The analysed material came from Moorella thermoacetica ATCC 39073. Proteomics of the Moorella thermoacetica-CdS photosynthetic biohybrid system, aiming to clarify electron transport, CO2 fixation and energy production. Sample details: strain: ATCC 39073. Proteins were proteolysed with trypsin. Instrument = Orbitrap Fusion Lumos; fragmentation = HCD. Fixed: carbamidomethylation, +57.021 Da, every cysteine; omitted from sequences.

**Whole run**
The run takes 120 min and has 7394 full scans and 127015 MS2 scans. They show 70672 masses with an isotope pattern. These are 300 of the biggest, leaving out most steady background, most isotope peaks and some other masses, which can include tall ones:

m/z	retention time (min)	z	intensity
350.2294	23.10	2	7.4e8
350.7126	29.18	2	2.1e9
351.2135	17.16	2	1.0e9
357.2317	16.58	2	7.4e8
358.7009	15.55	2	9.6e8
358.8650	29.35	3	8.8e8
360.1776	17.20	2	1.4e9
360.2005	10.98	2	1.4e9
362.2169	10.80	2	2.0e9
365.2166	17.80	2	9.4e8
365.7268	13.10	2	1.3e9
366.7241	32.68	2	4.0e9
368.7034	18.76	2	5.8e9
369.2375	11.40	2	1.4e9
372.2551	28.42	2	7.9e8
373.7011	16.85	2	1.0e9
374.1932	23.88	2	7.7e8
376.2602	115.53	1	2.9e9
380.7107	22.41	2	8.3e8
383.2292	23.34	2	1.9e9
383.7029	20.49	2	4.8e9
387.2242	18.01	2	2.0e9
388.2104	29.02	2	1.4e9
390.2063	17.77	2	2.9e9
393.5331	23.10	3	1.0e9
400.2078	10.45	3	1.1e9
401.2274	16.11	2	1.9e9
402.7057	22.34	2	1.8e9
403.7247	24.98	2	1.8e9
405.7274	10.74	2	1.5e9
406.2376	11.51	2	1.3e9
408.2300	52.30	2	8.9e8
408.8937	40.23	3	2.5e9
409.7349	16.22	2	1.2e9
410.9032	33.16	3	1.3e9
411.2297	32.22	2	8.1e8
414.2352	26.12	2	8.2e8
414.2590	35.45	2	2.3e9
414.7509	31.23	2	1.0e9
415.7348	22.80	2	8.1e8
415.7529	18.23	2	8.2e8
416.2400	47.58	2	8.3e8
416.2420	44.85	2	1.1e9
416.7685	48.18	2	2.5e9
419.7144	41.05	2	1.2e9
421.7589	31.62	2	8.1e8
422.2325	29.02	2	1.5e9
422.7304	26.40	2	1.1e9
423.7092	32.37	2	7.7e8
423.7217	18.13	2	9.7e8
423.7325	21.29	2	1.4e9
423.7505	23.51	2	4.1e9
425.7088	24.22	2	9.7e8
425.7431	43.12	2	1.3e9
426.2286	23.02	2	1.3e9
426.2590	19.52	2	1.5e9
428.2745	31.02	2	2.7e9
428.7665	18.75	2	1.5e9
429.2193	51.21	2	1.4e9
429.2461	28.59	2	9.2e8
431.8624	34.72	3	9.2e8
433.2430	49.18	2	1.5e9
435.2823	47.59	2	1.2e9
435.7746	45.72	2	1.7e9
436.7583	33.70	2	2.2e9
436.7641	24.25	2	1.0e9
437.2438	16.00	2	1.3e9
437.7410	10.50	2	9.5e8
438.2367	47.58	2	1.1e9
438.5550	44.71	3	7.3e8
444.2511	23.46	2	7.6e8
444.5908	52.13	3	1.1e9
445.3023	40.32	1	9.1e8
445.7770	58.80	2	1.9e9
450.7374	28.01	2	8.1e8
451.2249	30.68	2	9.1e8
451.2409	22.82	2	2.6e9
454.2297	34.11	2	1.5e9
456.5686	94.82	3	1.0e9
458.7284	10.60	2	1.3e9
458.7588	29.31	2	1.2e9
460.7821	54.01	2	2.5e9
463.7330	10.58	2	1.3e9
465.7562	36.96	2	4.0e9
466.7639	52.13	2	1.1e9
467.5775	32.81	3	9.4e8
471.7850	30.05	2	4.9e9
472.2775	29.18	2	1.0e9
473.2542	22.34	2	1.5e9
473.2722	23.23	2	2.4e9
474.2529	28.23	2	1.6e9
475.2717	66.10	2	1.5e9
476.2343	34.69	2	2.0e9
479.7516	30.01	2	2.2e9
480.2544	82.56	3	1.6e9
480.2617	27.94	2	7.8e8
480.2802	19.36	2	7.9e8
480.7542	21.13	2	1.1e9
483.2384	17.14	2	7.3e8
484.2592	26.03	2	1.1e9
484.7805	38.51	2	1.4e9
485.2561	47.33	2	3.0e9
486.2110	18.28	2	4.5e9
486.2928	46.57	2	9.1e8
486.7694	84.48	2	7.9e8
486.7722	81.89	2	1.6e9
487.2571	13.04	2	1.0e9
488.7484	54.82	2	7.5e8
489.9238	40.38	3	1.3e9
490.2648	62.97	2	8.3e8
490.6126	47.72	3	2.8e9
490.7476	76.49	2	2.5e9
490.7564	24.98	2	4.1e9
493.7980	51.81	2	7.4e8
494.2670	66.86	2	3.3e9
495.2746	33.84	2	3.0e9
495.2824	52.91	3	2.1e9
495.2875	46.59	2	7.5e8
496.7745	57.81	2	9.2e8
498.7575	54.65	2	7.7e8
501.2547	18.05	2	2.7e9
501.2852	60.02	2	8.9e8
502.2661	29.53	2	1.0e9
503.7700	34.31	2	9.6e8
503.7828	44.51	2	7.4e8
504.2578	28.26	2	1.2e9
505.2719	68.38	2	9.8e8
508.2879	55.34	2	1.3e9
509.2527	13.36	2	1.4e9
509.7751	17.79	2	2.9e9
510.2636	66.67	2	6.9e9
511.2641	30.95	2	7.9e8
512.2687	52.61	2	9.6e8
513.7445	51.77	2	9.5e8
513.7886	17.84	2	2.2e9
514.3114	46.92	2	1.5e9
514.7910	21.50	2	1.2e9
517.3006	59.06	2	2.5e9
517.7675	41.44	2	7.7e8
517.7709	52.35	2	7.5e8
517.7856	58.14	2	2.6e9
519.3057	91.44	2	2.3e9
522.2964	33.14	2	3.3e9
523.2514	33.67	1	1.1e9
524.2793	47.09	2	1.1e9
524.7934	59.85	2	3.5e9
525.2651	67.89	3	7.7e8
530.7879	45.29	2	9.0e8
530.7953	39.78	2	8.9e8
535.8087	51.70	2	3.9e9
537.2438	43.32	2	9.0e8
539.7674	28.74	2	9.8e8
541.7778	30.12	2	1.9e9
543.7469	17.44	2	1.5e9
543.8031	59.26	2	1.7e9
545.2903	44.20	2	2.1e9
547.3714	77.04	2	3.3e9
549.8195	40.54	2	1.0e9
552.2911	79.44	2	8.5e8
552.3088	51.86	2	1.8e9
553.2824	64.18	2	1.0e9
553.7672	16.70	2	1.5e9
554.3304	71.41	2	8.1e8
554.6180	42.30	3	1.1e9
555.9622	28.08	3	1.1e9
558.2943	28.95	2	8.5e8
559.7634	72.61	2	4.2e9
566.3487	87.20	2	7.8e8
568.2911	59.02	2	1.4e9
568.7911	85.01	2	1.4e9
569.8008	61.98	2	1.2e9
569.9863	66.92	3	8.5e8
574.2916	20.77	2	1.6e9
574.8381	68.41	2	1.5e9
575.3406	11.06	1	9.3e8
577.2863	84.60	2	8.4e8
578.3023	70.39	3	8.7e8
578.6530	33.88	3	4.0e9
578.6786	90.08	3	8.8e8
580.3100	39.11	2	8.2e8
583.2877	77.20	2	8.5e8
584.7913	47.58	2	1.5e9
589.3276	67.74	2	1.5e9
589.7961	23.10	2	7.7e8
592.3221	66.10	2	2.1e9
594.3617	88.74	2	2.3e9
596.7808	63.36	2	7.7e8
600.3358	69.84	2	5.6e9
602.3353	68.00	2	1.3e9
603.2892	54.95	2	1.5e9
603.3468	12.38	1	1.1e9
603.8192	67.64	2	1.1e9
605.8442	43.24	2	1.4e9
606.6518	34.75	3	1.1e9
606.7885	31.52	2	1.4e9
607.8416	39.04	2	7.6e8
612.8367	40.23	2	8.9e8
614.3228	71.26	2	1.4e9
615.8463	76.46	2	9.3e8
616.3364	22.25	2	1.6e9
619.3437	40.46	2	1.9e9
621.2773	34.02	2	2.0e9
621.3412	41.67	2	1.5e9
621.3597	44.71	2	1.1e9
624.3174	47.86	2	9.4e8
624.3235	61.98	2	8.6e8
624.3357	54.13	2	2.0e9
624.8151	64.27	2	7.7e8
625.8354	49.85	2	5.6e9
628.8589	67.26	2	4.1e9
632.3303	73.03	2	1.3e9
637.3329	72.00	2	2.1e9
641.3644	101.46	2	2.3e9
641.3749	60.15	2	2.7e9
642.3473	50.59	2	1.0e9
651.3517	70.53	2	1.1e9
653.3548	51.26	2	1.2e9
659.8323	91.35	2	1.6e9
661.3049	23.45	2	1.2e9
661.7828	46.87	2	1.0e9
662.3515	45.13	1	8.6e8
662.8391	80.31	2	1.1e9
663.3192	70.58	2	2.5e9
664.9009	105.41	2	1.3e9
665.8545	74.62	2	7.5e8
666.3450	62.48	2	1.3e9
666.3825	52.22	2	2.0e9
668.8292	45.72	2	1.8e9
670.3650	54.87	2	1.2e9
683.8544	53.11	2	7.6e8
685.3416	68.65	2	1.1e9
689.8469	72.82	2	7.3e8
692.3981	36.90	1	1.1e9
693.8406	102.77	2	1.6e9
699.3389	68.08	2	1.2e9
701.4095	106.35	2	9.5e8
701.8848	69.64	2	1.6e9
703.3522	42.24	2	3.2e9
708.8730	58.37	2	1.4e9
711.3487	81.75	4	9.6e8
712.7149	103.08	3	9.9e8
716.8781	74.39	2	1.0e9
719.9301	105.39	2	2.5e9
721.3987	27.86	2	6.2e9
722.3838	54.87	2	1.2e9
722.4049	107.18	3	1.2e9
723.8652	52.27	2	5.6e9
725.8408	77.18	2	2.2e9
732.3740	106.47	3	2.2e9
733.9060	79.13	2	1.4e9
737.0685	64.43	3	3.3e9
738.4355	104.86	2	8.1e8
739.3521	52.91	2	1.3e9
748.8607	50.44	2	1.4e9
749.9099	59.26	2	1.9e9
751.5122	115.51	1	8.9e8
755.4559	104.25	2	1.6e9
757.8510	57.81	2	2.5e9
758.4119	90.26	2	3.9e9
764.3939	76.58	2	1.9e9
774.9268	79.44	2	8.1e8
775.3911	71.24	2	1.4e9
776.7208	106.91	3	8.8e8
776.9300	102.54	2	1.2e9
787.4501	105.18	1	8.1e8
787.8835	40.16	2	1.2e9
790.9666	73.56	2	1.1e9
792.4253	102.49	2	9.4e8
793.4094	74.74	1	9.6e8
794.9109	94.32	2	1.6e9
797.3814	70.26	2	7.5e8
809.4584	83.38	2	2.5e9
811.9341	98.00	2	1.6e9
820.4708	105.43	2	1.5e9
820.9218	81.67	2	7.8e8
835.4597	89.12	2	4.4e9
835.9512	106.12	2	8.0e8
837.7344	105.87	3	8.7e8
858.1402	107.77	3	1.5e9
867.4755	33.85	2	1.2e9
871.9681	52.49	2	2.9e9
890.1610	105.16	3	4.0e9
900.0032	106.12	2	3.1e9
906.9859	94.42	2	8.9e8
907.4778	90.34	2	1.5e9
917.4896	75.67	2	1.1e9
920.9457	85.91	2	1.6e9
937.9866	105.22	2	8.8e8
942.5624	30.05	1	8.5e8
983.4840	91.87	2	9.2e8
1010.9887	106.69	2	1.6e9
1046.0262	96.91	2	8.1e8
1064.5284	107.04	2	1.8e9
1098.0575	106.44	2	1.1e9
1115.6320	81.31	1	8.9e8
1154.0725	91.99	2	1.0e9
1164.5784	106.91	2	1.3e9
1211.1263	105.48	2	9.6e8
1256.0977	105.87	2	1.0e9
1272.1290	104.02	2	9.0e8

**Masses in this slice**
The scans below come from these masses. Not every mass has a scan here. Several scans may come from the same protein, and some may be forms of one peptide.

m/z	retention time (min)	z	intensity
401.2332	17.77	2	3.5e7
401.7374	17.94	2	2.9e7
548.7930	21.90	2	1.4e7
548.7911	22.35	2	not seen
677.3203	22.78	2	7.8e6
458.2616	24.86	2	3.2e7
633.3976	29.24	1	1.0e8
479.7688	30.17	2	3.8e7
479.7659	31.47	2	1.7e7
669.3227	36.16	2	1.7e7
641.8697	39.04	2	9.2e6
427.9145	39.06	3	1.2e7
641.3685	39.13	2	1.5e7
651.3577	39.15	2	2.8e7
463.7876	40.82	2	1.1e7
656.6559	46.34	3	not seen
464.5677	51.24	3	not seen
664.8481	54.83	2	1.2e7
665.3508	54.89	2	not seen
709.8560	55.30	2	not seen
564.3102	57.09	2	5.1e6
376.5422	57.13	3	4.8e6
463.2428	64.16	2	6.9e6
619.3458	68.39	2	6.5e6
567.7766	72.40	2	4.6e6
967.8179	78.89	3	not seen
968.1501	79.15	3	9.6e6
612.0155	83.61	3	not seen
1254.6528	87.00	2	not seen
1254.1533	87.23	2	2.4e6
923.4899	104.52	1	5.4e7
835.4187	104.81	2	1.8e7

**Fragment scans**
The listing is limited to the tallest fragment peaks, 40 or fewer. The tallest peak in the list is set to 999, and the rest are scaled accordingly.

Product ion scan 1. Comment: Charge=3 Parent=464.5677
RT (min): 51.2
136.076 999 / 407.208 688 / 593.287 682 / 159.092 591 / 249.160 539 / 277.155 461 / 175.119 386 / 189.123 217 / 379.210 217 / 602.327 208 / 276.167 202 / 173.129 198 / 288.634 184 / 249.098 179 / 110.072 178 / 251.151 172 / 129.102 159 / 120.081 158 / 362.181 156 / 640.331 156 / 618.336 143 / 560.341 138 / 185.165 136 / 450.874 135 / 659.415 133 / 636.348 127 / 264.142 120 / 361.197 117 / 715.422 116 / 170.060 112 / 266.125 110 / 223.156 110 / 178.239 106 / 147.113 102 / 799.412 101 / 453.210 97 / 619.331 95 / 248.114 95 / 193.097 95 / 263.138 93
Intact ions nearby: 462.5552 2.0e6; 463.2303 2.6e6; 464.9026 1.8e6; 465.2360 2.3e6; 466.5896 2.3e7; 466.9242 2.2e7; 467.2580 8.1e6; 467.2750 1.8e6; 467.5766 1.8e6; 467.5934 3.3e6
Rank 1: QHLVTGYWMTR (prob. 99%)
From: Acriflavin resistance protein (Moth_2369, Q2RFY8)
Peak labels:
Y immonium	136.076
y3	407.208
y4	593.287
W immonium	159.092
y1	175.119
b3	379.210
y2	276.167
y4-NH3²⁺	288.634
b2-NH3	249.098
H immonium	110.072
int(HL)	251.151
b3-NH3	362.181
b6-H2O	618.336
b6	636.348
b3-H2O	361.197
b2	266.125
int(HL-CO)	223.156
b7	799.412
b2-H2O	248.114

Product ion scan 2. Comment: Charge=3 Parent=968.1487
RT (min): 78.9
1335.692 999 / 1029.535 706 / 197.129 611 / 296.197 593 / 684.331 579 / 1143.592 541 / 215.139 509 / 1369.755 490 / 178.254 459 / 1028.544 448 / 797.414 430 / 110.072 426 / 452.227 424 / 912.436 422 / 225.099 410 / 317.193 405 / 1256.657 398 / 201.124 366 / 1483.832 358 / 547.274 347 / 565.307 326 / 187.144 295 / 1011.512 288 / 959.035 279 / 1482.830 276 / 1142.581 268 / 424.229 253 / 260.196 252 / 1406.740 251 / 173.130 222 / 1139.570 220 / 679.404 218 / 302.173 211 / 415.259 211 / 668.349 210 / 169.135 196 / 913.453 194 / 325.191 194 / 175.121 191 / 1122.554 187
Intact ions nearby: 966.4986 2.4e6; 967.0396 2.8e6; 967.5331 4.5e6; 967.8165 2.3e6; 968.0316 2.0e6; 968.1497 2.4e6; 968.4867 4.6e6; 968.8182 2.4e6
Rank 1: ITVTPTSSFMGSTGQAPVQVDIHGDDLK isolated at M+1 (prob. 90%)
From: Acriflavin resistance protein (Moth_2369, Q2RFY8)
Peak labels:
y12	1335.692
b2-H2O	197.129
b3-H2O	296.197
y6	684.331
b2	215.139
y7	797.414
H immonium	110.072
y8	912.436
int(TV)	201.124
y5	547.274
a2	187.144
y9	1011.512
y2	260.196
y13	1406.740
int(TV-CO)	173.130
y10	1139.570
int(TVT)	302.173
b4	415.259
y12²⁺	668.349
b11	1122.554

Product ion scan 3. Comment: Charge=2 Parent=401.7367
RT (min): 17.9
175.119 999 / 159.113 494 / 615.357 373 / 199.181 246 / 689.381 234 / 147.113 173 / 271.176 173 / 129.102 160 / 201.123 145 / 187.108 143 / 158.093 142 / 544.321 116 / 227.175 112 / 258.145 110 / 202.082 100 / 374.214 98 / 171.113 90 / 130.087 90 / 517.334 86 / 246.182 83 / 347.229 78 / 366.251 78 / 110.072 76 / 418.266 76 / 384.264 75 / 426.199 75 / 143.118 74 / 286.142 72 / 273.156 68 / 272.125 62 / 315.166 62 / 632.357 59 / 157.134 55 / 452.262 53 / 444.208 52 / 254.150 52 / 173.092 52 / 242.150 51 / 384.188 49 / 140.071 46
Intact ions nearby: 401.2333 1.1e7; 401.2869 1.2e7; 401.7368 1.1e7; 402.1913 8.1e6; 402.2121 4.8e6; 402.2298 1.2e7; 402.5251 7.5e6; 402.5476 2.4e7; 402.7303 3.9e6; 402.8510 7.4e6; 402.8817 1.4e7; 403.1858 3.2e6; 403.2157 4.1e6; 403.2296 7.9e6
Rank 1: LGDVATVK (prob. 99%)
From: Acriflavin resistance protein (Moth_2369, Q2RFY8)
Peak labels:
y7	689.381
y1	147.113
y1-H2O	129.102
y4-NH3²⁺	201.123
a3	258.145
b2	171.113
y1-NH3	130.087
y5	517.334
y2	246.182
y3	347.229
y4	418.266
a2	143.118
b3	286.142
int(GDV)	272.125
y6	632.357
Further peaks fit a co-eluting peptide: SVAGIAGAR, 2+, precursor 401.23. Ions: y1 175.119, b2 187.108, b4 315.166, y4 374.214, y6 544.321, y7 615.357

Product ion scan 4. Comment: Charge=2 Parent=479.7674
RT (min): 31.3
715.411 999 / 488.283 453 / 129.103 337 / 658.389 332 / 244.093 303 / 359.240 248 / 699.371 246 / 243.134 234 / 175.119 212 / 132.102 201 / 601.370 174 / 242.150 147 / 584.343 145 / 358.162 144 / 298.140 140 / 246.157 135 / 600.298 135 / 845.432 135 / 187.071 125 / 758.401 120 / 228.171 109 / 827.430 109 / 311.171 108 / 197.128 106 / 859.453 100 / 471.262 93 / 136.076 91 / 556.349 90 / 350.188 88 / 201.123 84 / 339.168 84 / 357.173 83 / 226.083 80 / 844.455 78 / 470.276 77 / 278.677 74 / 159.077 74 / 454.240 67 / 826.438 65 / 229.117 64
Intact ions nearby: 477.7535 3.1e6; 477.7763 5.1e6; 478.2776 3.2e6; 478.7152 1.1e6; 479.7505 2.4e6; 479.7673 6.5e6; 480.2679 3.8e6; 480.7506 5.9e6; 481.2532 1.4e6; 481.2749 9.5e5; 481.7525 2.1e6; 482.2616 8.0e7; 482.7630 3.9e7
Rank 1: SAAEVAAAIR (prob. 45%); alternatively GKGLDELAR (prob. 10%); alternatively something else (prob. 45%)
Different peptides fit this precursor.
From: Acriflavin resistance protein (Moth_2369, Q2RFY8), if the peptide is right
Peak labels (first sequence):
y3	359.240
y1	175.119
b7	600.298
precursor-NH3²⁺	471.262
b2	159.077

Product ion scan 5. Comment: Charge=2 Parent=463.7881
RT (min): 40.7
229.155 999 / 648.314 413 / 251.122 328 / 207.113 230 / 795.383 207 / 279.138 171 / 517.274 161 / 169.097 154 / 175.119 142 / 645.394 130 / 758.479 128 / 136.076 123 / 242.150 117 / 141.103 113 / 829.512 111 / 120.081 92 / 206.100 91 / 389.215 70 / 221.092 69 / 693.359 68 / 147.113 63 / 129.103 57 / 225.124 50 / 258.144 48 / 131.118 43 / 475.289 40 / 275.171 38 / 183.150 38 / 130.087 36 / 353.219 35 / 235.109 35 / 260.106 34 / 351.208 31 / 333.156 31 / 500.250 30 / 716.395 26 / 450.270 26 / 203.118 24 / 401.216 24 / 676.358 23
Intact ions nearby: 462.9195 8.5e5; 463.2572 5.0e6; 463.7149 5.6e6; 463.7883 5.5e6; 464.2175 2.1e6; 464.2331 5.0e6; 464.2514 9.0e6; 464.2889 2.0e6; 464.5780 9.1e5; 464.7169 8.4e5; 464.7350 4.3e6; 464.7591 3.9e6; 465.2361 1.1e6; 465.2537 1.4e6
Rank 1: PAIGLSIQK (prob. 99%)
From: Acriflavin resistance protein (Moth_2369, Q2RFY8)
Peak labels:
b2	169.097
y6	645.394
y7	758.479
a2	141.103
y8	829.512
y1	147.113
y1-H2O	129.103
y2-NH3	258.144
y4	475.289
y2	275.171
y1-NH3	130.087

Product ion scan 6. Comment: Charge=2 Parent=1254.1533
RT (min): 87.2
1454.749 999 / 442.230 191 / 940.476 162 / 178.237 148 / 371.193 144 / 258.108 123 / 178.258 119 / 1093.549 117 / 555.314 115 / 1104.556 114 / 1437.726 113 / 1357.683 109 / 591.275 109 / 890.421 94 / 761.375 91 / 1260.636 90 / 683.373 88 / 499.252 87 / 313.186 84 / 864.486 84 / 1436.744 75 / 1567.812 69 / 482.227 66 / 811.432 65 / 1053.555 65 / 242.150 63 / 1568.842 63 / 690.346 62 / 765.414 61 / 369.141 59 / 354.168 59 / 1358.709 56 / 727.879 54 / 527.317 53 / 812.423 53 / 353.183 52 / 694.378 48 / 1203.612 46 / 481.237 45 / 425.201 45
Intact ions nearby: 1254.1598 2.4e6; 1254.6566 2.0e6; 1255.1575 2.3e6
Rank 1: ALQELQQELPPGVTIEAVNDQSK (prob. 99%)
From: Acriflavin resistance protein (Moth_2369, Q2RFY8)
Peak labels:
y14	1454.749
b4	442.230
b8	940.476
int(LQE)	371.193
int(QE)	258.108
b5	555.314
y10	1104.556
y14-NH3	1437.726
y13	1357.683
y5	591.275
y8	890.421
y7	761.375
y12	1260.636
b6	683.373
int(QELQ)	499.252
b3	313.186
y14-H2O	1436.744
y15	1567.812
b7	811.432
b9	1053.555
int(LQ)	242.150
y6	690.346
y14²⁺	727.879
a5	527.317
int(LQE-H2O)	353.183
y11	1203.612
b4-NH3	425.201

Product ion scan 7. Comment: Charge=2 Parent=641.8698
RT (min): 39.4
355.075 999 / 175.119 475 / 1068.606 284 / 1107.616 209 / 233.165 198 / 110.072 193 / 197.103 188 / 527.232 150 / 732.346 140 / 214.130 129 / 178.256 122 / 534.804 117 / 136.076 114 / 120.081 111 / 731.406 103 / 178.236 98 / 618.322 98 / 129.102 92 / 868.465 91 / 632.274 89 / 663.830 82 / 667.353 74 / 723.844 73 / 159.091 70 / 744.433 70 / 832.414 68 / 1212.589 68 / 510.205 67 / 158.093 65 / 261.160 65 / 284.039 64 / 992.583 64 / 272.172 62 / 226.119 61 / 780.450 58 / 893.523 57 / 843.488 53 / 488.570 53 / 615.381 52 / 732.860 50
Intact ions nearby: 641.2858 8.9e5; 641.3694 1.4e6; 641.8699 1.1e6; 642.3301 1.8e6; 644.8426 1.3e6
Rank 1: GRPQVEILVDR isolated at M+1 (prob. 99%)
From: Acriflavin resistance protein (Moth_2369, Q2RFY8)
Peak labels:
y1	175.119
y9	1068.606
b10	1107.616
b2-NH3	197.103
b2	214.130
y9²⁺	534.804
b6	667.353
y6	744.433
y1-NH3	158.093
b9	992.583
b7	780.450
b8	893.523
y7	843.488
y5	615.381

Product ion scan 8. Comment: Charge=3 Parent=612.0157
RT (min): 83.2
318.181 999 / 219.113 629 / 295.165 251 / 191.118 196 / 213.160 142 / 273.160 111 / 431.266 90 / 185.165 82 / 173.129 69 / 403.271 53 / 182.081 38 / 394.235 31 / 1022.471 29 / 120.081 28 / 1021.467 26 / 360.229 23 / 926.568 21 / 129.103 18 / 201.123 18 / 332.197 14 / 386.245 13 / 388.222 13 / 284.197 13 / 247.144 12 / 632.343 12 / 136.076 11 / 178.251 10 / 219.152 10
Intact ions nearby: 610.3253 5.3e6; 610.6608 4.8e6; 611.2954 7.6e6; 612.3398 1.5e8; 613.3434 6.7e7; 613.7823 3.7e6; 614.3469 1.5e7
Rank 1: QFALFDGKPAIGLSIQK isolated at M+1 (prob. 60%); alternatively something else (prob. 40%)
From: Acriflavin resistance protein (Moth_2369, Q2RFY8), if the peptide is right
Peak labels:
F immonium	120.081
y9	926.568
y1-H2O	129.103

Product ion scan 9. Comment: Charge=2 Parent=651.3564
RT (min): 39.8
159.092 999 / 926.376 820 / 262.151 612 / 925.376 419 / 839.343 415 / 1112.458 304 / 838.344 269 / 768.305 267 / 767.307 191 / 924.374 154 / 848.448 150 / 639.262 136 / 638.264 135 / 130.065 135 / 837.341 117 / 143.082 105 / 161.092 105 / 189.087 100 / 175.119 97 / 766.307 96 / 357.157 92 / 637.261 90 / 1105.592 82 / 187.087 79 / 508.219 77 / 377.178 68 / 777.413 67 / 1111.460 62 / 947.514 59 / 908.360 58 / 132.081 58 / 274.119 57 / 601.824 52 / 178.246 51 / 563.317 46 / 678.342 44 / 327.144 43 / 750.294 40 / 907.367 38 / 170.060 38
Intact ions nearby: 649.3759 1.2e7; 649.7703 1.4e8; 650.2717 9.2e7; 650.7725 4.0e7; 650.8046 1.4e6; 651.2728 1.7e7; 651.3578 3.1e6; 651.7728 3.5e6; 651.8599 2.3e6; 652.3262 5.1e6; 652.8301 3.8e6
Rank 1: VPGTVAVDSSITR (prob. 90%)
From: Acriflavin resistance protein (Moth_2369, Q2RFY8)
Peak labels:
y8	848.448
y1	175.119
y11	1105.592
y7	777.413
y9	947.514
y12²⁺	601.824
y5	563.317
y6	678.342

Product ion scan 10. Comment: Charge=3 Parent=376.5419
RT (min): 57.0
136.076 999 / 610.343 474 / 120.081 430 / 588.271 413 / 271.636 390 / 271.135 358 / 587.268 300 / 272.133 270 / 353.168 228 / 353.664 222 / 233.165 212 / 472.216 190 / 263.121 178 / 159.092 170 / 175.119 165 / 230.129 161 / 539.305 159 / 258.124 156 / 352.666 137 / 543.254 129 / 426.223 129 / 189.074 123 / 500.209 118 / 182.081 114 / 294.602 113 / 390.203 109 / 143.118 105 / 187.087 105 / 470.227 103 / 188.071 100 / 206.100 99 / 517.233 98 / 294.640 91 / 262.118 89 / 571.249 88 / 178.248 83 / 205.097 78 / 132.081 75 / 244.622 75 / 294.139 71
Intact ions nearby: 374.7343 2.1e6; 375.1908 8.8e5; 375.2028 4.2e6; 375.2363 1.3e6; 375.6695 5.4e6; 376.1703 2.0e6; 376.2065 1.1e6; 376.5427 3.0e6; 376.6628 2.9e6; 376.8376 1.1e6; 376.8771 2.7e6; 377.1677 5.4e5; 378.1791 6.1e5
Rank 1: FLAWALNHR (prob. 99%)
From: Acriflavin resistance protein (Moth_2369, Q2RFY8)
Peak labels:
y5	610.343
F immonium	120.081
a2	233.165
W immonium	159.092
y1	175.119
y4	539.305
y3	426.223
y6-NH3²⁺	390.203
y3-NH3²⁺	205.097

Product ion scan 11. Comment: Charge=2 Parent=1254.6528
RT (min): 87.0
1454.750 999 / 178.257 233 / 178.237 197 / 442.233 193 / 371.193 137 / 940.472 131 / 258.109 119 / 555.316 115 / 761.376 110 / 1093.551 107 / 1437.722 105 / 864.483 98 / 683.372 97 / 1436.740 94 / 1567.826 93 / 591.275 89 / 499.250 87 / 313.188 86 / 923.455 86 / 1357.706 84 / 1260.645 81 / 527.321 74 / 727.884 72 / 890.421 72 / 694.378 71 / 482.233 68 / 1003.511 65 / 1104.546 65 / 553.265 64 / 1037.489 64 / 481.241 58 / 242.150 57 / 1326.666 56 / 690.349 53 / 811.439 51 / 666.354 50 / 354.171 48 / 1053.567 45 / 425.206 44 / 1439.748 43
Rank 1: ALQELQQELPPGVTIEAVNDQSK isolated at M+1 (prob. 99%)
From: Acriflavin resistance protein (Moth_2369, Q2RFY8)
Peak labels:
y14	1454.750
b4	442.233
int(LQE)	371.193
b8	940.472
int(QE)	258.109
b5	555.316
y7	761.376
y14-NH3	1437.722
b6	683.372
y14-H2O	1436.740
y15	1567.826
y5	591.275
int(QELQ)	499.250
b3	313.188
b8-NH3	923.455
y13	1357.706
y12	1260.645
a5	527.321
y14²⁺	727.884
y8	890.421
y9	1003.511
y10	1104.546
int(LQ)	242.150
y6	690.349
b7	811.439
b6-NH3	666.354
b9	1053.567
b4-NH3	425.206

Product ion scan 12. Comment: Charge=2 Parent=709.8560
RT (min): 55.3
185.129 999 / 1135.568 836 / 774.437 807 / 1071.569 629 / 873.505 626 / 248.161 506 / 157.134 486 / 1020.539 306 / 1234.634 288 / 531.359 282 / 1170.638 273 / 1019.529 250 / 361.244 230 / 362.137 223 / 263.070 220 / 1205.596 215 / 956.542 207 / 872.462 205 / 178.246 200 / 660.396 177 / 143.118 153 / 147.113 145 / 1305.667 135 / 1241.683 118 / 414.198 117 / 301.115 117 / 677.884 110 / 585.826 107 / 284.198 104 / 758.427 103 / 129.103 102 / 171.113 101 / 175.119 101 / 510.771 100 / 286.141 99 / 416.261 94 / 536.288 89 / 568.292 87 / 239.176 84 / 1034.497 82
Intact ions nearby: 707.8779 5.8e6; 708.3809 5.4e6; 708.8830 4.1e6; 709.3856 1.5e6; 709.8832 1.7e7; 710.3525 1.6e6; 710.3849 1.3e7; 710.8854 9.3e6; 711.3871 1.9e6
Rank 1: VNGEFNNLDQIR (prob. 90%)
From: Acriflavin resistance protein (Moth_2369, Q2RFY8)
Peak labels:
y8	1019.529
y10	1205.596
y7	872.462
y6	758.427
y1	175.119
y3	416.261
Further peaks fit a co-eluting peptide: IAVDM[Oxidation]VNEGLITK, 2+, precursor 709.88. Ions: y1 147.113, b2 185.129, y2 248.161, b3 284.198, y3 361.244, y6 660.396, y7 774.437, y8 873.505, y9 1020.539, y10 1135.568, y11 1234.634

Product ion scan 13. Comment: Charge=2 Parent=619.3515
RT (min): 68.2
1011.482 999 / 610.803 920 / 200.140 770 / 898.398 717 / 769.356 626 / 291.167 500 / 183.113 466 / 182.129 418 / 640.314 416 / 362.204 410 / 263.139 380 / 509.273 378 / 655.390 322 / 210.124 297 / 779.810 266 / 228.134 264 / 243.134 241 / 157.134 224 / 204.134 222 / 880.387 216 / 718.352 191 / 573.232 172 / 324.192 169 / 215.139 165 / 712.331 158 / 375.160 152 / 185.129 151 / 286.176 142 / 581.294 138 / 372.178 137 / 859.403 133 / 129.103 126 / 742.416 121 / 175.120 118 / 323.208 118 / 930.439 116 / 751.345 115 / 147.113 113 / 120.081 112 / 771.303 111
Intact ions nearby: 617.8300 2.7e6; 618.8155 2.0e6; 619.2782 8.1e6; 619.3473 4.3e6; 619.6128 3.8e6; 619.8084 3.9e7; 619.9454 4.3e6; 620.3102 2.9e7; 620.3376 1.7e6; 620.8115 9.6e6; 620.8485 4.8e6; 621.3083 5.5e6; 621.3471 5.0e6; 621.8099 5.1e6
Rank 1: [Gln->pyro-Glu]-QVGLTTPGGAVVR (prob. 30%); alternatively something else (prob. 70%)
From: Acriflavin resistance protein (Moth_2369, Q2RFY8), if the peptide is right
Peak labels:
a2	183.113
y7	655.390
y1	175.120
Further peaks fit a co-eluting peptide: QVLEEMFASGK, 2+, precursor 619.81. Ions: y1 147.113, y2 204.134, b2 228.134, y3 291.167, y4 362.204, y5 509.273, y6 640.314, y7 769.356, y8 898.398, y9 1011.482

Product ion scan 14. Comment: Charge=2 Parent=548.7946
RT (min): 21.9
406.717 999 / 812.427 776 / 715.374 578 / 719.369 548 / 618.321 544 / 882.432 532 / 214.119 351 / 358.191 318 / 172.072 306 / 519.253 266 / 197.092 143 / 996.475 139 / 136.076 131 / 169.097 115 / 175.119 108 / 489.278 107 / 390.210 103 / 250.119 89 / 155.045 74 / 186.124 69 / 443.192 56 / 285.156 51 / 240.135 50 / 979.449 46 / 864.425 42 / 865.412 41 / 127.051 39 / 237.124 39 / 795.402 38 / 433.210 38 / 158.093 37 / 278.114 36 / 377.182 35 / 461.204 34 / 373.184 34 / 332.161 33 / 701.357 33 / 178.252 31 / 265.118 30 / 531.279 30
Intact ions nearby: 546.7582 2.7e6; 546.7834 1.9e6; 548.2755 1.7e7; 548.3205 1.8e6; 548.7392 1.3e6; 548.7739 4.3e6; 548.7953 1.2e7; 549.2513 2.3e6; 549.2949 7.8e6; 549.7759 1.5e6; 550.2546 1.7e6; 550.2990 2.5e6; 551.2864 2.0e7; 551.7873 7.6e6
Rank 1: GNLPPEATAAR (prob. 90%)
From: Acriflavin resistance protein (Moth_2369, Q2RFY8)
Peak labels:
y8²⁺	406.717
y8	812.427
y7	715.374
y6	618.321
y7²⁺	358.191
b2	172.072
y1	175.119
y5	489.278
b2-NH3	155.045
b3	285.156
y8-NH3	795.402
y1-NH3	158.093
Further peaks fit a co-eluting peptide: VNYTVENTR, 2+, precursor 548.28. Ions: b2 214.119, b3 377.182, y3 390.210, y4 519.253, y6 719.369, y7 882.432, y8 996.475

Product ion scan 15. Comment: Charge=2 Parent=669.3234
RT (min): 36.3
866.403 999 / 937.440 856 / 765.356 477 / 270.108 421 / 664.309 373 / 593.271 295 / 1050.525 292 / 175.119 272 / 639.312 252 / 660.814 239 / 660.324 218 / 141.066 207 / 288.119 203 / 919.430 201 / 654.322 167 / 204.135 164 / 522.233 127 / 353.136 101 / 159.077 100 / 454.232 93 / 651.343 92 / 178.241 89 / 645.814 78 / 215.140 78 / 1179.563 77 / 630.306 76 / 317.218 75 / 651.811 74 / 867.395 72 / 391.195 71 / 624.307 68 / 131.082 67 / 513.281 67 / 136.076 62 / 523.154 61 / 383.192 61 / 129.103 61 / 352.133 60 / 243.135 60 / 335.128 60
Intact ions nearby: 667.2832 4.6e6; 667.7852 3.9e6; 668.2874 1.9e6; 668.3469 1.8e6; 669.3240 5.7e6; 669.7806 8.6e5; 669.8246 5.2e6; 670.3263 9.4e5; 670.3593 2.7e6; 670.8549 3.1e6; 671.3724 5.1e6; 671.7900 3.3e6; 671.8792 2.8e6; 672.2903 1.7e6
Rank 1: GTELATTAAMTDR (prob. 99%)
From: Acriflavin resistance protein (Moth_2369, Q2RFY8)
Peak labels:
y8	866.403
y9	937.440
y7	765.356
b3-H2O	270.108
y6	664.309
y5	593.271
y10	1050.525
y1	175.119
precursor-NH3²⁺	660.814
b2-H2O	141.066
b3	288.119
y9-H2O	919.430
y4	522.233
b2	159.077
b5-H2O	454.232
int(EL-CO)	215.140
y11	1179.563
y3	391.195
a2	131.082
b4-H2O	383.192
int(EL)	243.135

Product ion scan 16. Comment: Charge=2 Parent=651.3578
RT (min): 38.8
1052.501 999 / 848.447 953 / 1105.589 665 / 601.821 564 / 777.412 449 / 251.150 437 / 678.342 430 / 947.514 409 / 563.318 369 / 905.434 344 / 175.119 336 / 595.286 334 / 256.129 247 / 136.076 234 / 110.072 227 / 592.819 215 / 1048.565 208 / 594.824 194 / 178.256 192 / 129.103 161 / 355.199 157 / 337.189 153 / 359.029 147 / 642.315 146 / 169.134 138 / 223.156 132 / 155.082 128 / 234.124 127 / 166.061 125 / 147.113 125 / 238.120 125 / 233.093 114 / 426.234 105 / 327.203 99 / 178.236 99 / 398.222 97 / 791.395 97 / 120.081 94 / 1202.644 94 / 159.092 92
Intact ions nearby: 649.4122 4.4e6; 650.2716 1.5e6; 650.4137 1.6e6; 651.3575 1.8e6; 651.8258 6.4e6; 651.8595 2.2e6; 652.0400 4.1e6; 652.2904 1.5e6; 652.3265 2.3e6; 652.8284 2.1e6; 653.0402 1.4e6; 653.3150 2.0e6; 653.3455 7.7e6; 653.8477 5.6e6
The same precursor as scan 9. The peaks in common include scan 9's y1, y5, y6, y7, y8, y9, y11 and y12²⁺.
Rank 1: VPGTVAVDSSITR (prob. 99%)
From: Acriflavin resistance protein (Moth_2369, Q2RFY8)
Peak labels:
y8	848.447
y11	1105.589
y12²⁺	601.821
y7	777.412
y6	678.342
y9	947.514
y5	563.318
y1	175.119
int(PGT)	256.129
y12-H2O²⁺	592.819
y10	1048.565
b4	355.199
b4-H2O	337.189
a2	169.134
int(PG)	155.082
int(PGT-H2O)	238.120
int(PGTVA)	426.234
a4	327.203
y12	1202.644

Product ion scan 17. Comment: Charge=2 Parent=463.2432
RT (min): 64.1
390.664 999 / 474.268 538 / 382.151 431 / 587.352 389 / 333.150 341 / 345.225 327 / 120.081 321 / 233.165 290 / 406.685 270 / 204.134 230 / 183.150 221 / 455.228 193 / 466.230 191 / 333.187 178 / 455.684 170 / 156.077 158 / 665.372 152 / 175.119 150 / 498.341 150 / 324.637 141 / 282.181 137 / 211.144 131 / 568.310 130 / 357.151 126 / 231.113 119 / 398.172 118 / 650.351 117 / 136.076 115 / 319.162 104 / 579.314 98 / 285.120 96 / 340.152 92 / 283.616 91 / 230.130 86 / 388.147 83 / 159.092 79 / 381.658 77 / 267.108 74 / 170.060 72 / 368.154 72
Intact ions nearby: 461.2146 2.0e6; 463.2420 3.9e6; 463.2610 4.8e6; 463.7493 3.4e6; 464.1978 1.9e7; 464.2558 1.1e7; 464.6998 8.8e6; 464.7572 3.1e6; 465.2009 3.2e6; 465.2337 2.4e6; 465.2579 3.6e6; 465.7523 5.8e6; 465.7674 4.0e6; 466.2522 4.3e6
Rank 1: QFALFDGK (prob. 90%)
From: Acriflavin resistance protein (Moth_2369, Q2RFY8)
Peak labels:
F immonium	120.081
y2	204.134
y4	466.230
y6	650.351
y3	319.162
y5	579.314

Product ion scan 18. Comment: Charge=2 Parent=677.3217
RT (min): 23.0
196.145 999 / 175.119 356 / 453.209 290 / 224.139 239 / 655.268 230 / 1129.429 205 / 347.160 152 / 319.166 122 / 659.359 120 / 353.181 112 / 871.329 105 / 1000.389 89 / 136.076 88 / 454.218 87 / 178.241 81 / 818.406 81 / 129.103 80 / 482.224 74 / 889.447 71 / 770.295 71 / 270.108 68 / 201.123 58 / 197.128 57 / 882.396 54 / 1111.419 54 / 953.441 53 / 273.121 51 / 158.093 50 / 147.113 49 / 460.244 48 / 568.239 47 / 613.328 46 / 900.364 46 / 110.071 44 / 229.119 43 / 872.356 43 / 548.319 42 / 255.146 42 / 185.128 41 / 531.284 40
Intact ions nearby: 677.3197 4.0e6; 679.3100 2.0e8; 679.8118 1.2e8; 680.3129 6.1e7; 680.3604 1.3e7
Against scan 15, the neutral mass is about 16.00 Da heavier. The peaks in common include that scan's y1. Moved by the same mass: scan 15's y8 to 882.396, y9 to 953.441.
Rank 1: GTELATTAAM[Oxidation]TDR (prob. 90%)
From: Acriflavin resistance protein (Moth_2369, Q2RFY8)
Peak labels:
y1	175.119
y8-CH4SO	818.406
b3-H2O	270.108
y8	882.396
y9	953.441
y2-NH3	273.121
y1-NH3	158.093

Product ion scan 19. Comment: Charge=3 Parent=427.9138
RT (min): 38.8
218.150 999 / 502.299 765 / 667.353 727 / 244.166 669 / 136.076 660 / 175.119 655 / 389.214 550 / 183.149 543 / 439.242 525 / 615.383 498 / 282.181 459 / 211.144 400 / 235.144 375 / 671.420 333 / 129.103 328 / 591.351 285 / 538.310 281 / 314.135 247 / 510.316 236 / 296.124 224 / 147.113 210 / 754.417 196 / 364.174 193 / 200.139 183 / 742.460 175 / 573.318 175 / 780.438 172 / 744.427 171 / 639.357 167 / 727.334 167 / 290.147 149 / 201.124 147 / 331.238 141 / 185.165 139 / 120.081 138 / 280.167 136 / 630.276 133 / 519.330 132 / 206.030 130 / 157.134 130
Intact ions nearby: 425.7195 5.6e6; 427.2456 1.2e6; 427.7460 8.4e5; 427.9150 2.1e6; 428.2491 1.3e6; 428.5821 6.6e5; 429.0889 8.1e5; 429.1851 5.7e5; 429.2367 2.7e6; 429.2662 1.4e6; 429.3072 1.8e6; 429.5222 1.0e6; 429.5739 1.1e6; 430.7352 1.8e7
Rank 1: GRPQVEILVDR (prob. 99%)
From: Acriflavin resistance protein (Moth_2369, Q2RFY8)
Peak labels:
y4	502.299
b6	667.353
y1	175.119
y3	389.214
b4	439.242
y5	615.383
b5	538.310
a5	510.316
b7	780.438
y6	744.427
a6	639.357
y2	290.147

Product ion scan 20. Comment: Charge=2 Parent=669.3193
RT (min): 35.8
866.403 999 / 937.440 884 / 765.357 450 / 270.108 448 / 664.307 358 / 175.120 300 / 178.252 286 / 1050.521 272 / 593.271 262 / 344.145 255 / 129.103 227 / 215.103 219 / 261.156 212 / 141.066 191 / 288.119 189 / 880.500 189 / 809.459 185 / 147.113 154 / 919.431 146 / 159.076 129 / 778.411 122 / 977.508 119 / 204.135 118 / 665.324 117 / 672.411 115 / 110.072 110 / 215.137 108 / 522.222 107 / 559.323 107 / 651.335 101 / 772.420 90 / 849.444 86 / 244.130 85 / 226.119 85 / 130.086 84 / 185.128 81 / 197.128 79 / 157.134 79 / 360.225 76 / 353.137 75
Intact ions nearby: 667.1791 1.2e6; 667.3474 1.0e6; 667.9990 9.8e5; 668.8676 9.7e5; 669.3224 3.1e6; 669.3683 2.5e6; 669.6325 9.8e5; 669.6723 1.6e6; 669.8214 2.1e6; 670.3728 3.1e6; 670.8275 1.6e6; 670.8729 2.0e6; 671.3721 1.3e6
Same precursor as scan 15. Recurring here: that scan's b3, y1, y5, y6, y7, y8, y9 and y10.
Rank 1: GTELATTAAMTDR (prob. 90%)
From: Acriflavin resistance protein (Moth_2369, Q2RFY8)
Peak labels:
y8	866.403
y9	937.440
y7	765.357
b3-H2O	270.108
y6	664.307
y1	175.120
y10	1050.521
y5	593.271
b2-H2O	141.066
b3	288.119
y9-H2O	919.431
b2	159.076
int(TAA)	244.130
int(TAA-H2O)	226.119
int(LA)	185.128
int(LA-CO)	157.134

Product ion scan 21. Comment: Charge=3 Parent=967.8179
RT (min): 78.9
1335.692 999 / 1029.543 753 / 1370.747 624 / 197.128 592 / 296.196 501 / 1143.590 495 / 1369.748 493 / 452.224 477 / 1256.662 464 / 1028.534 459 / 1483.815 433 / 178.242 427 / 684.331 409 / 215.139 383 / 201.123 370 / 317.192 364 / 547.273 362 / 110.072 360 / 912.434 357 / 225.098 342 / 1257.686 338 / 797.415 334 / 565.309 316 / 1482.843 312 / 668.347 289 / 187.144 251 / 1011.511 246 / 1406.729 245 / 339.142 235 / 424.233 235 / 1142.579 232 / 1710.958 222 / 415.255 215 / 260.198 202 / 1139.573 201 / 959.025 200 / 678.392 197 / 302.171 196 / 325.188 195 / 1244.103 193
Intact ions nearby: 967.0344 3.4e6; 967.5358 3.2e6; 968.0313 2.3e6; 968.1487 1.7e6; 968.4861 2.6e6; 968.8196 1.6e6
Rank 1: ITVTPTSSFMGSTGQAPVQVDIHGDDLK (prob. 90%)
From: Acriflavin resistance protein (Moth_2369, Q2RFY8)
Peak labels:
y12	1335.692
b2-H2O	197.128
b3-H2O	296.196
y6	684.331
b2	215.139
int(TV)	201.123
y5	547.273
H immonium	110.072
y7	797.415
y12²⁺	668.347
a2	187.144
y9	1011.511
y13	1406.729
b4	415.255
y2	260.198
y10	1139.573
int(TVT)	302.171
int(PVQ)	325.188
y24²⁺	1244.103

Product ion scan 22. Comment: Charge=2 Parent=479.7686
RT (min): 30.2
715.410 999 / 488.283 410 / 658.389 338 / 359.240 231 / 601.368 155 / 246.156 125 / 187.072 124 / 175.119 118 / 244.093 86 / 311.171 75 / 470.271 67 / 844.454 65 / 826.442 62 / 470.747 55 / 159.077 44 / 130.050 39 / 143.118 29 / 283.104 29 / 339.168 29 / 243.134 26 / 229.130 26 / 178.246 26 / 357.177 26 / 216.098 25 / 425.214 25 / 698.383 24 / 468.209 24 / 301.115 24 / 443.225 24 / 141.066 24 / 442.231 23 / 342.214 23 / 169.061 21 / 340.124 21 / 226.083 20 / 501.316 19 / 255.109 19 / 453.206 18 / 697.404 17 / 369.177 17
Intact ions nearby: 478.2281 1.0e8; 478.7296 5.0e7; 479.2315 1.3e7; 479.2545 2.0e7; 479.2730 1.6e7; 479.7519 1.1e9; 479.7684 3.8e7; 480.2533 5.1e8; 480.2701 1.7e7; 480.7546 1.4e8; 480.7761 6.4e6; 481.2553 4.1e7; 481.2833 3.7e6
Rank 1: SAAEVAAAIR (prob. 65%); alternatively GKGLDELAR (prob. 15%); alternatively something else (prob. 20%)
Different peptides fit this precursor.
From: Acriflavin resistance protein (Moth_2369, Q2RFY8), if the peptide is right
Peak labels (first sequence):
y3	359.240
y1	175.119
b2	159.077
b2-H2O	141.066
y3-NH3	342.214
y5	501.316

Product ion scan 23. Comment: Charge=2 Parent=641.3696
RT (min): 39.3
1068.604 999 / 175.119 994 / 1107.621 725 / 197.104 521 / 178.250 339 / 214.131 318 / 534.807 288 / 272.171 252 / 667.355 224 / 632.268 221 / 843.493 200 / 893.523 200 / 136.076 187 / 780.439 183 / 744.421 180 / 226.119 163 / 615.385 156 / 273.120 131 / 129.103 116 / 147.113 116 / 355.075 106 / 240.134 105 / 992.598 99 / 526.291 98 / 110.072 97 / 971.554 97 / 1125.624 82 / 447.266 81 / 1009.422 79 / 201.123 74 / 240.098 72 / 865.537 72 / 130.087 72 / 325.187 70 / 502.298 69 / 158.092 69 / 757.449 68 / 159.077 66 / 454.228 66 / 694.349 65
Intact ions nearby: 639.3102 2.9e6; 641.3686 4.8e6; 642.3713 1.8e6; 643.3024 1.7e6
Same neutral mass as scan 19, at another charge and at about the same time. Recurring here: scan 19's b6, b7, y1, y4, y5 and y6.
Rank 1: GRPQVEILVDR (prob. 99%)
From: Acriflavin resistance protein (Moth_2369, Q2RFY8)
Peak labels:
y9	1068.604
y1	175.119
b10	1107.621
b2-NH3	197.104
b2	214.131
y9²⁺	534.807
b6	667.355
y7	843.493
b8	893.523
b7	780.439
y6	744.421
int(PQ)	226.119
y5	615.385
y2-NH3	273.120
b9	992.598
y9-NH3²⁺	526.291
y8	971.554
b8²⁺	447.266
int(PQV)	325.187
y4	502.298
y1-NH3	158.092
int(PQVE)	454.228

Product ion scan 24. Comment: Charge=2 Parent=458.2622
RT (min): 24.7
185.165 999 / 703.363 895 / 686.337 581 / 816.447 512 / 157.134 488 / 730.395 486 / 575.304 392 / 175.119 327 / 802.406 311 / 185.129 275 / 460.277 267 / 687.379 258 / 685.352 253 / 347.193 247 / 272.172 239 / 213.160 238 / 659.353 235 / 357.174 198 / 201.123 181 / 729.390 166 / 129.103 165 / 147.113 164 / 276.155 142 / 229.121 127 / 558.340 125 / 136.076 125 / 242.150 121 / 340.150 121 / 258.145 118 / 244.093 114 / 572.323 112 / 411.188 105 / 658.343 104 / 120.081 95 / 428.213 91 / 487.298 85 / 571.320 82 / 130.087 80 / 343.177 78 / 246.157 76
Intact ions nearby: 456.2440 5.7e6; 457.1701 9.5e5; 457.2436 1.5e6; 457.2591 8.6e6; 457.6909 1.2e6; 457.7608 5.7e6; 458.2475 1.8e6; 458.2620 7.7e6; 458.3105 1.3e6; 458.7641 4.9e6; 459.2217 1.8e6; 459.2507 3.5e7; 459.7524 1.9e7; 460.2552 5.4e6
Rank 1: VLQDLAEK (prob. 99%)
From: Acriflavin resistance protein (Moth_2369, Q2RFY8)
Peak labels:
a2	185.165
y6	703.363
y6-NH3	686.337
y7	816.447
int(LA-CO)	157.134
y5	575.304
int(LA)	185.129
y4	460.277
y6-H2O	685.352
y3	347.193
b2	213.160
int(LQD)	357.174
int(DL-CO)	201.123
y1-H2O	129.103
y1	147.113
y2	276.155
int(DL)	229.121
int(LQ)	242.150
y2-H2O	258.145
int(QD)	244.093
int(QDLA)	428.213
y1-NH3	130.087
y6-H2O²⁺	343.177

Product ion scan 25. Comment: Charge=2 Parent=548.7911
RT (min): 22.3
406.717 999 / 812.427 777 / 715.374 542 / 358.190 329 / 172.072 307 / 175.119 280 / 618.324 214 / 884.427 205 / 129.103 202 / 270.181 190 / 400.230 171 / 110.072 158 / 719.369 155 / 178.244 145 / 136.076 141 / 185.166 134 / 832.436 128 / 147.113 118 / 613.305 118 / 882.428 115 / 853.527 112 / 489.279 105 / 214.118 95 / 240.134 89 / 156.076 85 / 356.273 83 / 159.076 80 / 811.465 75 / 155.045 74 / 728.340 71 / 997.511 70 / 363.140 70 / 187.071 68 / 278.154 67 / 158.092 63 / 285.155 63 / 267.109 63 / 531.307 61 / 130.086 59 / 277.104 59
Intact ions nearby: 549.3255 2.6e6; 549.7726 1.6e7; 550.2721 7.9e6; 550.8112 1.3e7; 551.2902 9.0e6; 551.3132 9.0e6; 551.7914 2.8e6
The same precursor as scan 14 and at about the same time. The peaks in common include that scan's b3, y1, y5, y6, y7, y7²⁺, y8 and y8²⁺.
Rank 1: GNLPPEATAAR (prob. 99%)
From: Acriflavin resistance protein (Moth_2369, Q2RFY8)
Peak labels:
y8²⁺	406.717
y8	812.427
y7	715.374
y7²⁺	358.190
b2	172.072
y1	175.119
y6	618.324
y4-H2O	400.230
y5	489.279
b2-NH3	155.045
y1-NH3	158.092
b3	285.155

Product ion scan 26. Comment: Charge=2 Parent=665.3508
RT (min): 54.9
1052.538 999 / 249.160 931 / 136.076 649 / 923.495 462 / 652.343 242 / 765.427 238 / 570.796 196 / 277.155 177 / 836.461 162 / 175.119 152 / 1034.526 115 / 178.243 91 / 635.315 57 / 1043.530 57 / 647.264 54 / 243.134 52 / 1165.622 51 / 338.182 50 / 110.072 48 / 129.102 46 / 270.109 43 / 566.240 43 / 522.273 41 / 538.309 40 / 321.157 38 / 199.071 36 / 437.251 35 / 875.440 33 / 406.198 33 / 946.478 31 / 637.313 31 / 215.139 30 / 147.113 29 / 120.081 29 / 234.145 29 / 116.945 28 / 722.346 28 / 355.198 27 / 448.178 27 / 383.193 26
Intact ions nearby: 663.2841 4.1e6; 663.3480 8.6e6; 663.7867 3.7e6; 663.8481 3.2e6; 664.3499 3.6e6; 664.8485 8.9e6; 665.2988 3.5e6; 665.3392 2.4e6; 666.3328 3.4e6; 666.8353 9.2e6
Rank 1: YIESAINTVYR isolated at M+1 (prob. 99%)
From: Acriflavin resistance protein (Moth_2369, Q2RFY8)
Peak labels:
y9	1052.538
a2	249.160
Y immonium	136.076
y8	923.495
y5	652.343
y6	765.427
b2	277.155
y7	836.461
y1	175.119
y9-H2O	1034.526
y5-NH3	635.315
int(IE)	243.134
y10	1165.622
y2	338.182
y2-NH3	321.157
y3	437.251
b3	406.198
int(IE-CO)	215.139

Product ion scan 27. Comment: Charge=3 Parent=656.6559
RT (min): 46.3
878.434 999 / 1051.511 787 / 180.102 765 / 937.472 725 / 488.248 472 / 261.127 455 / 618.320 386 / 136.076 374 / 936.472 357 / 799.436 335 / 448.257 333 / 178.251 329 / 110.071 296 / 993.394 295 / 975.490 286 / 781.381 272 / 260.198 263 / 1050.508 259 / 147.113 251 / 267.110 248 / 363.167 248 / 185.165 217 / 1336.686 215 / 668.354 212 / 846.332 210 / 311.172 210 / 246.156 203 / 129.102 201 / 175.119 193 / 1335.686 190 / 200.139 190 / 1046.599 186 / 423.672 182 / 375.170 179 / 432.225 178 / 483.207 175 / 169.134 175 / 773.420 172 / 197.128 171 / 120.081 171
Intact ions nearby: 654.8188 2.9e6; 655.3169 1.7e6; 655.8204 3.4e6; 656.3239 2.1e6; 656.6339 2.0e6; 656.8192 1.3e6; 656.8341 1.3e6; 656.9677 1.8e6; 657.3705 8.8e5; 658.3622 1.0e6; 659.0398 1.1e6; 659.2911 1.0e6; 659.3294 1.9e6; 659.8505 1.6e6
Relative to scan 21, this peptide measures about 933.49 Da lighter. The peaks in common include scan 21's y2, y12 and y12²⁺.
Rank 1: MGSTGQAPVQVDIHGDDLK (prob. 60%); alternatively something else (prob. 40%)
From: Acriflavin resistance protein (Moth_2369, Q2RFY8), if the peptide is right
Peak labels:
H immonium	110.071
y2	260.198
y1	147.113
y12 M+1	1336.686
y12²⁺	668.354
y1-H2O	129.102
y12	1335.686

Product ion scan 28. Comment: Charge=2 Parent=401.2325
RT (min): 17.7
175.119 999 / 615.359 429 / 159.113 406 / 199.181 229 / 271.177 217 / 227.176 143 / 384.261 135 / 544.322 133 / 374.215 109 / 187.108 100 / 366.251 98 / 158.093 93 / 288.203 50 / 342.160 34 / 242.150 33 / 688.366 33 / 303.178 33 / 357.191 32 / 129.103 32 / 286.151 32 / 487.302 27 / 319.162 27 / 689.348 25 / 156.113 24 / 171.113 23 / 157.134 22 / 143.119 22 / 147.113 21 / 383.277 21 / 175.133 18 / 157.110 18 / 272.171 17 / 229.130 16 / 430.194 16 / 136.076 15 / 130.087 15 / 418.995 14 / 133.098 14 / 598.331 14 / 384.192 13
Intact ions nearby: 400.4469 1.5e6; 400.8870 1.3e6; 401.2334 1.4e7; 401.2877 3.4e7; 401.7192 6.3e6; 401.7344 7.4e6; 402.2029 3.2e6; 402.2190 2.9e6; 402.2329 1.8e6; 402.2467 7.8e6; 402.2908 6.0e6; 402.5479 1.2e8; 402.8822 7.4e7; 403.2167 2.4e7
Rank 1: SVAGIAGAR (prob. 99%)
From: Acriflavin resistance protein (Moth_2369, Q2RFY8)
Peak labels:
y1	175.119
y7	615.359
a2	159.113
y6	544.322
y4	374.215
b2	187.108
y1-NH3	158.093
int(AGI)	242.150
y3	303.178
y4-NH3	357.191
y3-NH3	286.151
y5	487.302
int(VA)	171.113
int(VA-CO)	143.119
y1-H2O	157.110
y2-NH3	229.130
y7-NH3	598.331

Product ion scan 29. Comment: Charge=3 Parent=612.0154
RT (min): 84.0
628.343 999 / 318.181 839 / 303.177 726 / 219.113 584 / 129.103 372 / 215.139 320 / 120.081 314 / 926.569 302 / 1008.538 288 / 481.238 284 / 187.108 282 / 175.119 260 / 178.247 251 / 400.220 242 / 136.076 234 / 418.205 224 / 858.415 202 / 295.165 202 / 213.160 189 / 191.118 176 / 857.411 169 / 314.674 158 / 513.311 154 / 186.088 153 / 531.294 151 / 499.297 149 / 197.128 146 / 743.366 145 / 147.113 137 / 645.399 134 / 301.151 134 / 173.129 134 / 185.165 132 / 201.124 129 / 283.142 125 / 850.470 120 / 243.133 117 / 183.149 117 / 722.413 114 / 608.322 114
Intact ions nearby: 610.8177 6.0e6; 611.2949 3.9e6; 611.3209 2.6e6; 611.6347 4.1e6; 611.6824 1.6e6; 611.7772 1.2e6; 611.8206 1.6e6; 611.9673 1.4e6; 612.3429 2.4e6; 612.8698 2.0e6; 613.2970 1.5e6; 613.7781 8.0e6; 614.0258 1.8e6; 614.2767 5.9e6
Rank 1: QFALFDGKPAIGLSIQK isolated at M+1 (prob. 55%); alternatively something else (prob. 45%)
From: Acriflavin resistance protein (Moth_2369, Q2RFY8), if the peptide is right
Peak labels:
y1-H2O	129.103
F immonium	120.081
y9	926.569
y1	147.113
y6	645.399

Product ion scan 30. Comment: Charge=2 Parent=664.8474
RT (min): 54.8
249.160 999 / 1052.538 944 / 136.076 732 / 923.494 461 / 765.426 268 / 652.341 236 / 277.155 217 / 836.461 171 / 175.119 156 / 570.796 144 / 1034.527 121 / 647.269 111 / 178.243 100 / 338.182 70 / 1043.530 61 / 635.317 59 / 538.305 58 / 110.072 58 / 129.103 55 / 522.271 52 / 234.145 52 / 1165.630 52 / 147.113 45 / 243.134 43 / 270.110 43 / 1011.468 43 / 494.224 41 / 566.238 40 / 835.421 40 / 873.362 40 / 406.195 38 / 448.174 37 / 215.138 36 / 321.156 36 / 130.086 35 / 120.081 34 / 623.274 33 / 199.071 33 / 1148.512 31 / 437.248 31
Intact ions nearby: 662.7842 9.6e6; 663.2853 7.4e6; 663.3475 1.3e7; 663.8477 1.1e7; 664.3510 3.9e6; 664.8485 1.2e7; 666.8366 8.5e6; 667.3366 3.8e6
Rank 1: YIESAINTVYR (prob. 99%)
From: Acriflavin resistance protein (Moth_2369, Q2RFY8)
Peak labels:
a2	249.160
y9	1052.538
Y immonium	136.076
y8	923.494
y6	765.426
y5	652.341
b2	277.155
y7	836.461
y1	175.119
y9-H2O	1034.527
y2	338.182
y5-NH3	635.317
y10	1165.630
int(IE)	243.134
b3	406.195
int(IE-CO)	215.138
y2-NH3	321.156
y3	437.248

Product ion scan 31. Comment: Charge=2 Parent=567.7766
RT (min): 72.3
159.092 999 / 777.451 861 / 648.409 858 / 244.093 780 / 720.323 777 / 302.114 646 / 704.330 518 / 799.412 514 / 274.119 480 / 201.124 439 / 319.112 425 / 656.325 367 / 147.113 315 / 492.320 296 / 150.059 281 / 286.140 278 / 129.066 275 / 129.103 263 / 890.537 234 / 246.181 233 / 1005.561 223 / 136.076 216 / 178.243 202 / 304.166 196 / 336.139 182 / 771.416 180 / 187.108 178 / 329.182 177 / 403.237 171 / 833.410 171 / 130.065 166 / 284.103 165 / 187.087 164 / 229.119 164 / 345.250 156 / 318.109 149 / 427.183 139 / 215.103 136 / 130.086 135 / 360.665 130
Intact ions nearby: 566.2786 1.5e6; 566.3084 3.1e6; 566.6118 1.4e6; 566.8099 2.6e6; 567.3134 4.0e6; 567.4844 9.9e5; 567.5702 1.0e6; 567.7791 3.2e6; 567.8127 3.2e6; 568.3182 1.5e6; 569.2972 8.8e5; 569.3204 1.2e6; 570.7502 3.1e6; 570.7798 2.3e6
Rank 1: QHLVTGYWM (prob. 30%); alternatively something else (prob. 70%)
From: Acriflavin resistance protein (Moth_2369, Q2RFY8), if the peptide is right
Peak labels:
W immonium	159.092
b7	799.412
y1	150.059
Y immonium	136.076
y2	336.139
a7	771.416

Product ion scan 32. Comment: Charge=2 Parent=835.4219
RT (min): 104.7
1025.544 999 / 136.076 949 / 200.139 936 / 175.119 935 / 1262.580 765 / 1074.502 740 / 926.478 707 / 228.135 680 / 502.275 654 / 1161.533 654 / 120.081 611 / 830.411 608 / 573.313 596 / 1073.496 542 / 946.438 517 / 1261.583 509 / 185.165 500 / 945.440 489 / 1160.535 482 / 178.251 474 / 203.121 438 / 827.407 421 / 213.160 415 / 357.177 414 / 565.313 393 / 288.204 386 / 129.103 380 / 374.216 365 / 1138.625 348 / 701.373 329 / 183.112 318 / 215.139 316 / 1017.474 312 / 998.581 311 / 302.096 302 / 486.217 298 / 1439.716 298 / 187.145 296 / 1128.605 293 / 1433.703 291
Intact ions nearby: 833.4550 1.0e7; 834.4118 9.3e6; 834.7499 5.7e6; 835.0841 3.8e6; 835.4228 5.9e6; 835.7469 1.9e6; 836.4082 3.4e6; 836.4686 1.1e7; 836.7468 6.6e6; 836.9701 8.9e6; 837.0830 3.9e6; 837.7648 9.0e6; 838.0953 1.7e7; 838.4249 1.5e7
Rank 1: MVDDAIVVFDNIYR (prob. 90%)
From: Acriflavin resistance protein (Moth_2369, Q2RFY8)
Peak labels:
y8	1025.544
Y immonium	136.076
y1	175.119
y7	926.478
F immonium	120.081
a2	203.121
y6	827.407
y4	565.313
y9	1138.625
int(DDA)	302.096
y12	1439.716
Further peaks fit a co-eluting peptide: NLEEVTAAIQGITSGADEQAGAAQR, 3+, precursor 834.08. Ions: b2 228.135, b3 357.177, y3 374.216, b4 486.217, y5 502.275, y6 573.313, y7 701.373, y8 830.411, y9 945.440, y11 1073.496, y12 1160.535, y13 1261.583

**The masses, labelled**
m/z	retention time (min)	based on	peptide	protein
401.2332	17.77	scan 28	SVAGIAGAR	Acriflavin resistance protein (Q2RFY8)
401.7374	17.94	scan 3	LGDVATVK	Acriflavin resistance protein (Q2RFY8)
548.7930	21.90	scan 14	GNLPPEATAAR	Acriflavin resistance protein (Q2RFY8)
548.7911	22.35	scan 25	GNLPPEATAAR	Acriflavin resistance protein (Q2RFY8)
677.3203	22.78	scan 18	GTELATTAAM[Oxidation]TDR	Acriflavin resistance protein (Q2RFY8)
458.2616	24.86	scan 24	VLQDLAEK	Acriflavin resistance protein (Q2RFY8)
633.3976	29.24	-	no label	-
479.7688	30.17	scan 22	SAAEVAAAIR (uncertain)	Acriflavin resistance protein (Q2RFY8), if the peptide is right
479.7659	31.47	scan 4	SAAEVAAAIR (only a guess)	Acriflavin resistance protein (Q2RFY8), if the peptide is right
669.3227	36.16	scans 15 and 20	GTELATTAAMTDR	Acriflavin resistance protein (Q2RFY8)
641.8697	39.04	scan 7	GRPQVEILVDR isolated at M+1	Acriflavin resistance protein (Q2RFY8)
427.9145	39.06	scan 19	GRPQVEILVDR	Acriflavin resistance protein (Q2RFY8)
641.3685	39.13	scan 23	GRPQVEILVDR	Acriflavin resistance protein (Q2RFY8)
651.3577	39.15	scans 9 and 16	VPGTVAVDSSITR	Acriflavin resistance protein (Q2RFY8)
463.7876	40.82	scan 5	PAIGLSIQK	Acriflavin resistance protein (Q2RFY8)
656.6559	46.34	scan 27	MGSTGQAPVQVDIHGDDLK (uncertain)	Acriflavin resistance protein (Q2RFY8), if the peptide is right
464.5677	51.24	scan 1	QHLVTGYWMTR	Acriflavin resistance protein (Q2RFY8)
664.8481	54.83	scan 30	YIESAINTVYR	Acriflavin resistance protein (Q2RFY8)
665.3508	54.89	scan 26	YIESAINTVYR isolated at M+1	Acriflavin resistance protein (Q2RFY8)
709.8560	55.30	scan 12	VNGEFNNLDQIR	Acriflavin resistance protein (Q2RFY8)
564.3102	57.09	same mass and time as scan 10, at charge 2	FLAWALNHR	Acriflavin resistance protein (Q2RFY8)
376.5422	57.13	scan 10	FLAWALNHR	Acriflavin resistance protein (Q2RFY8)
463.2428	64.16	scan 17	QFALFDGK	Acriflavin resistance protein (Q2RFY8)
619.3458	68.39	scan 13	[Gln->pyro-Glu]-QVGLTTPGGAVVR (only a guess)	Acriflavin resistance protein (Q2RFY8), if the peptide is right
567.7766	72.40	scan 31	QHLVTGYWM (only a guess)	Acriflavin resistance protein (Q2RFY8), if the peptide is right
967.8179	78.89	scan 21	ITVTPTSSFMGSTGQAPVQVDIHGDDLK	Acriflavin resistance protein (Q2RFY8)
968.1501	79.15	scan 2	ITVTPTSSFMGSTGQAPVQVDIHGDDLK isolated at M+1	Acriflavin resistance protein (Q2RFY8)
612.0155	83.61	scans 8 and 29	QFALFDGKPAIGLSIQK isolated at M+1 (uncertain)	Acriflavin resistance protein (Q2RFY8), if the peptide is right
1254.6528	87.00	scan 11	ALQELQQELPPGVTIEAVNDQSK isolated at M+1	Acriflavin resistance protein (Q2RFY8)
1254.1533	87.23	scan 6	ALQELQQELPPGVTIEAVNDQSK	Acriflavin resistance protein (Q2RFY8)
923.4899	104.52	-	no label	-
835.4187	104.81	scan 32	MVDDAIVVFDNIYR	Acriflavin resistance protein (Q2RFY8)

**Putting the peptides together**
- Scans 1, 2, 3, 5, 6, 7, 9, 10, 11, 12, 14, 15, 16, 17, 18, 19, 20, 21, 23, 24, 25, 26, 28, 30 and 32: 16 peptides of Acriflavin resistance protein (Moth_2369, Q2RFY8). These scans cover residues 229-240, 254-261, 269-285, 301-334, 397-410, 490-500, 504-514, 522-530, 573-585, 647-691 and 699-722 of its 1050 residues. Scans 4, 8, 13, 22, 27, 29 and 31 may belong here too.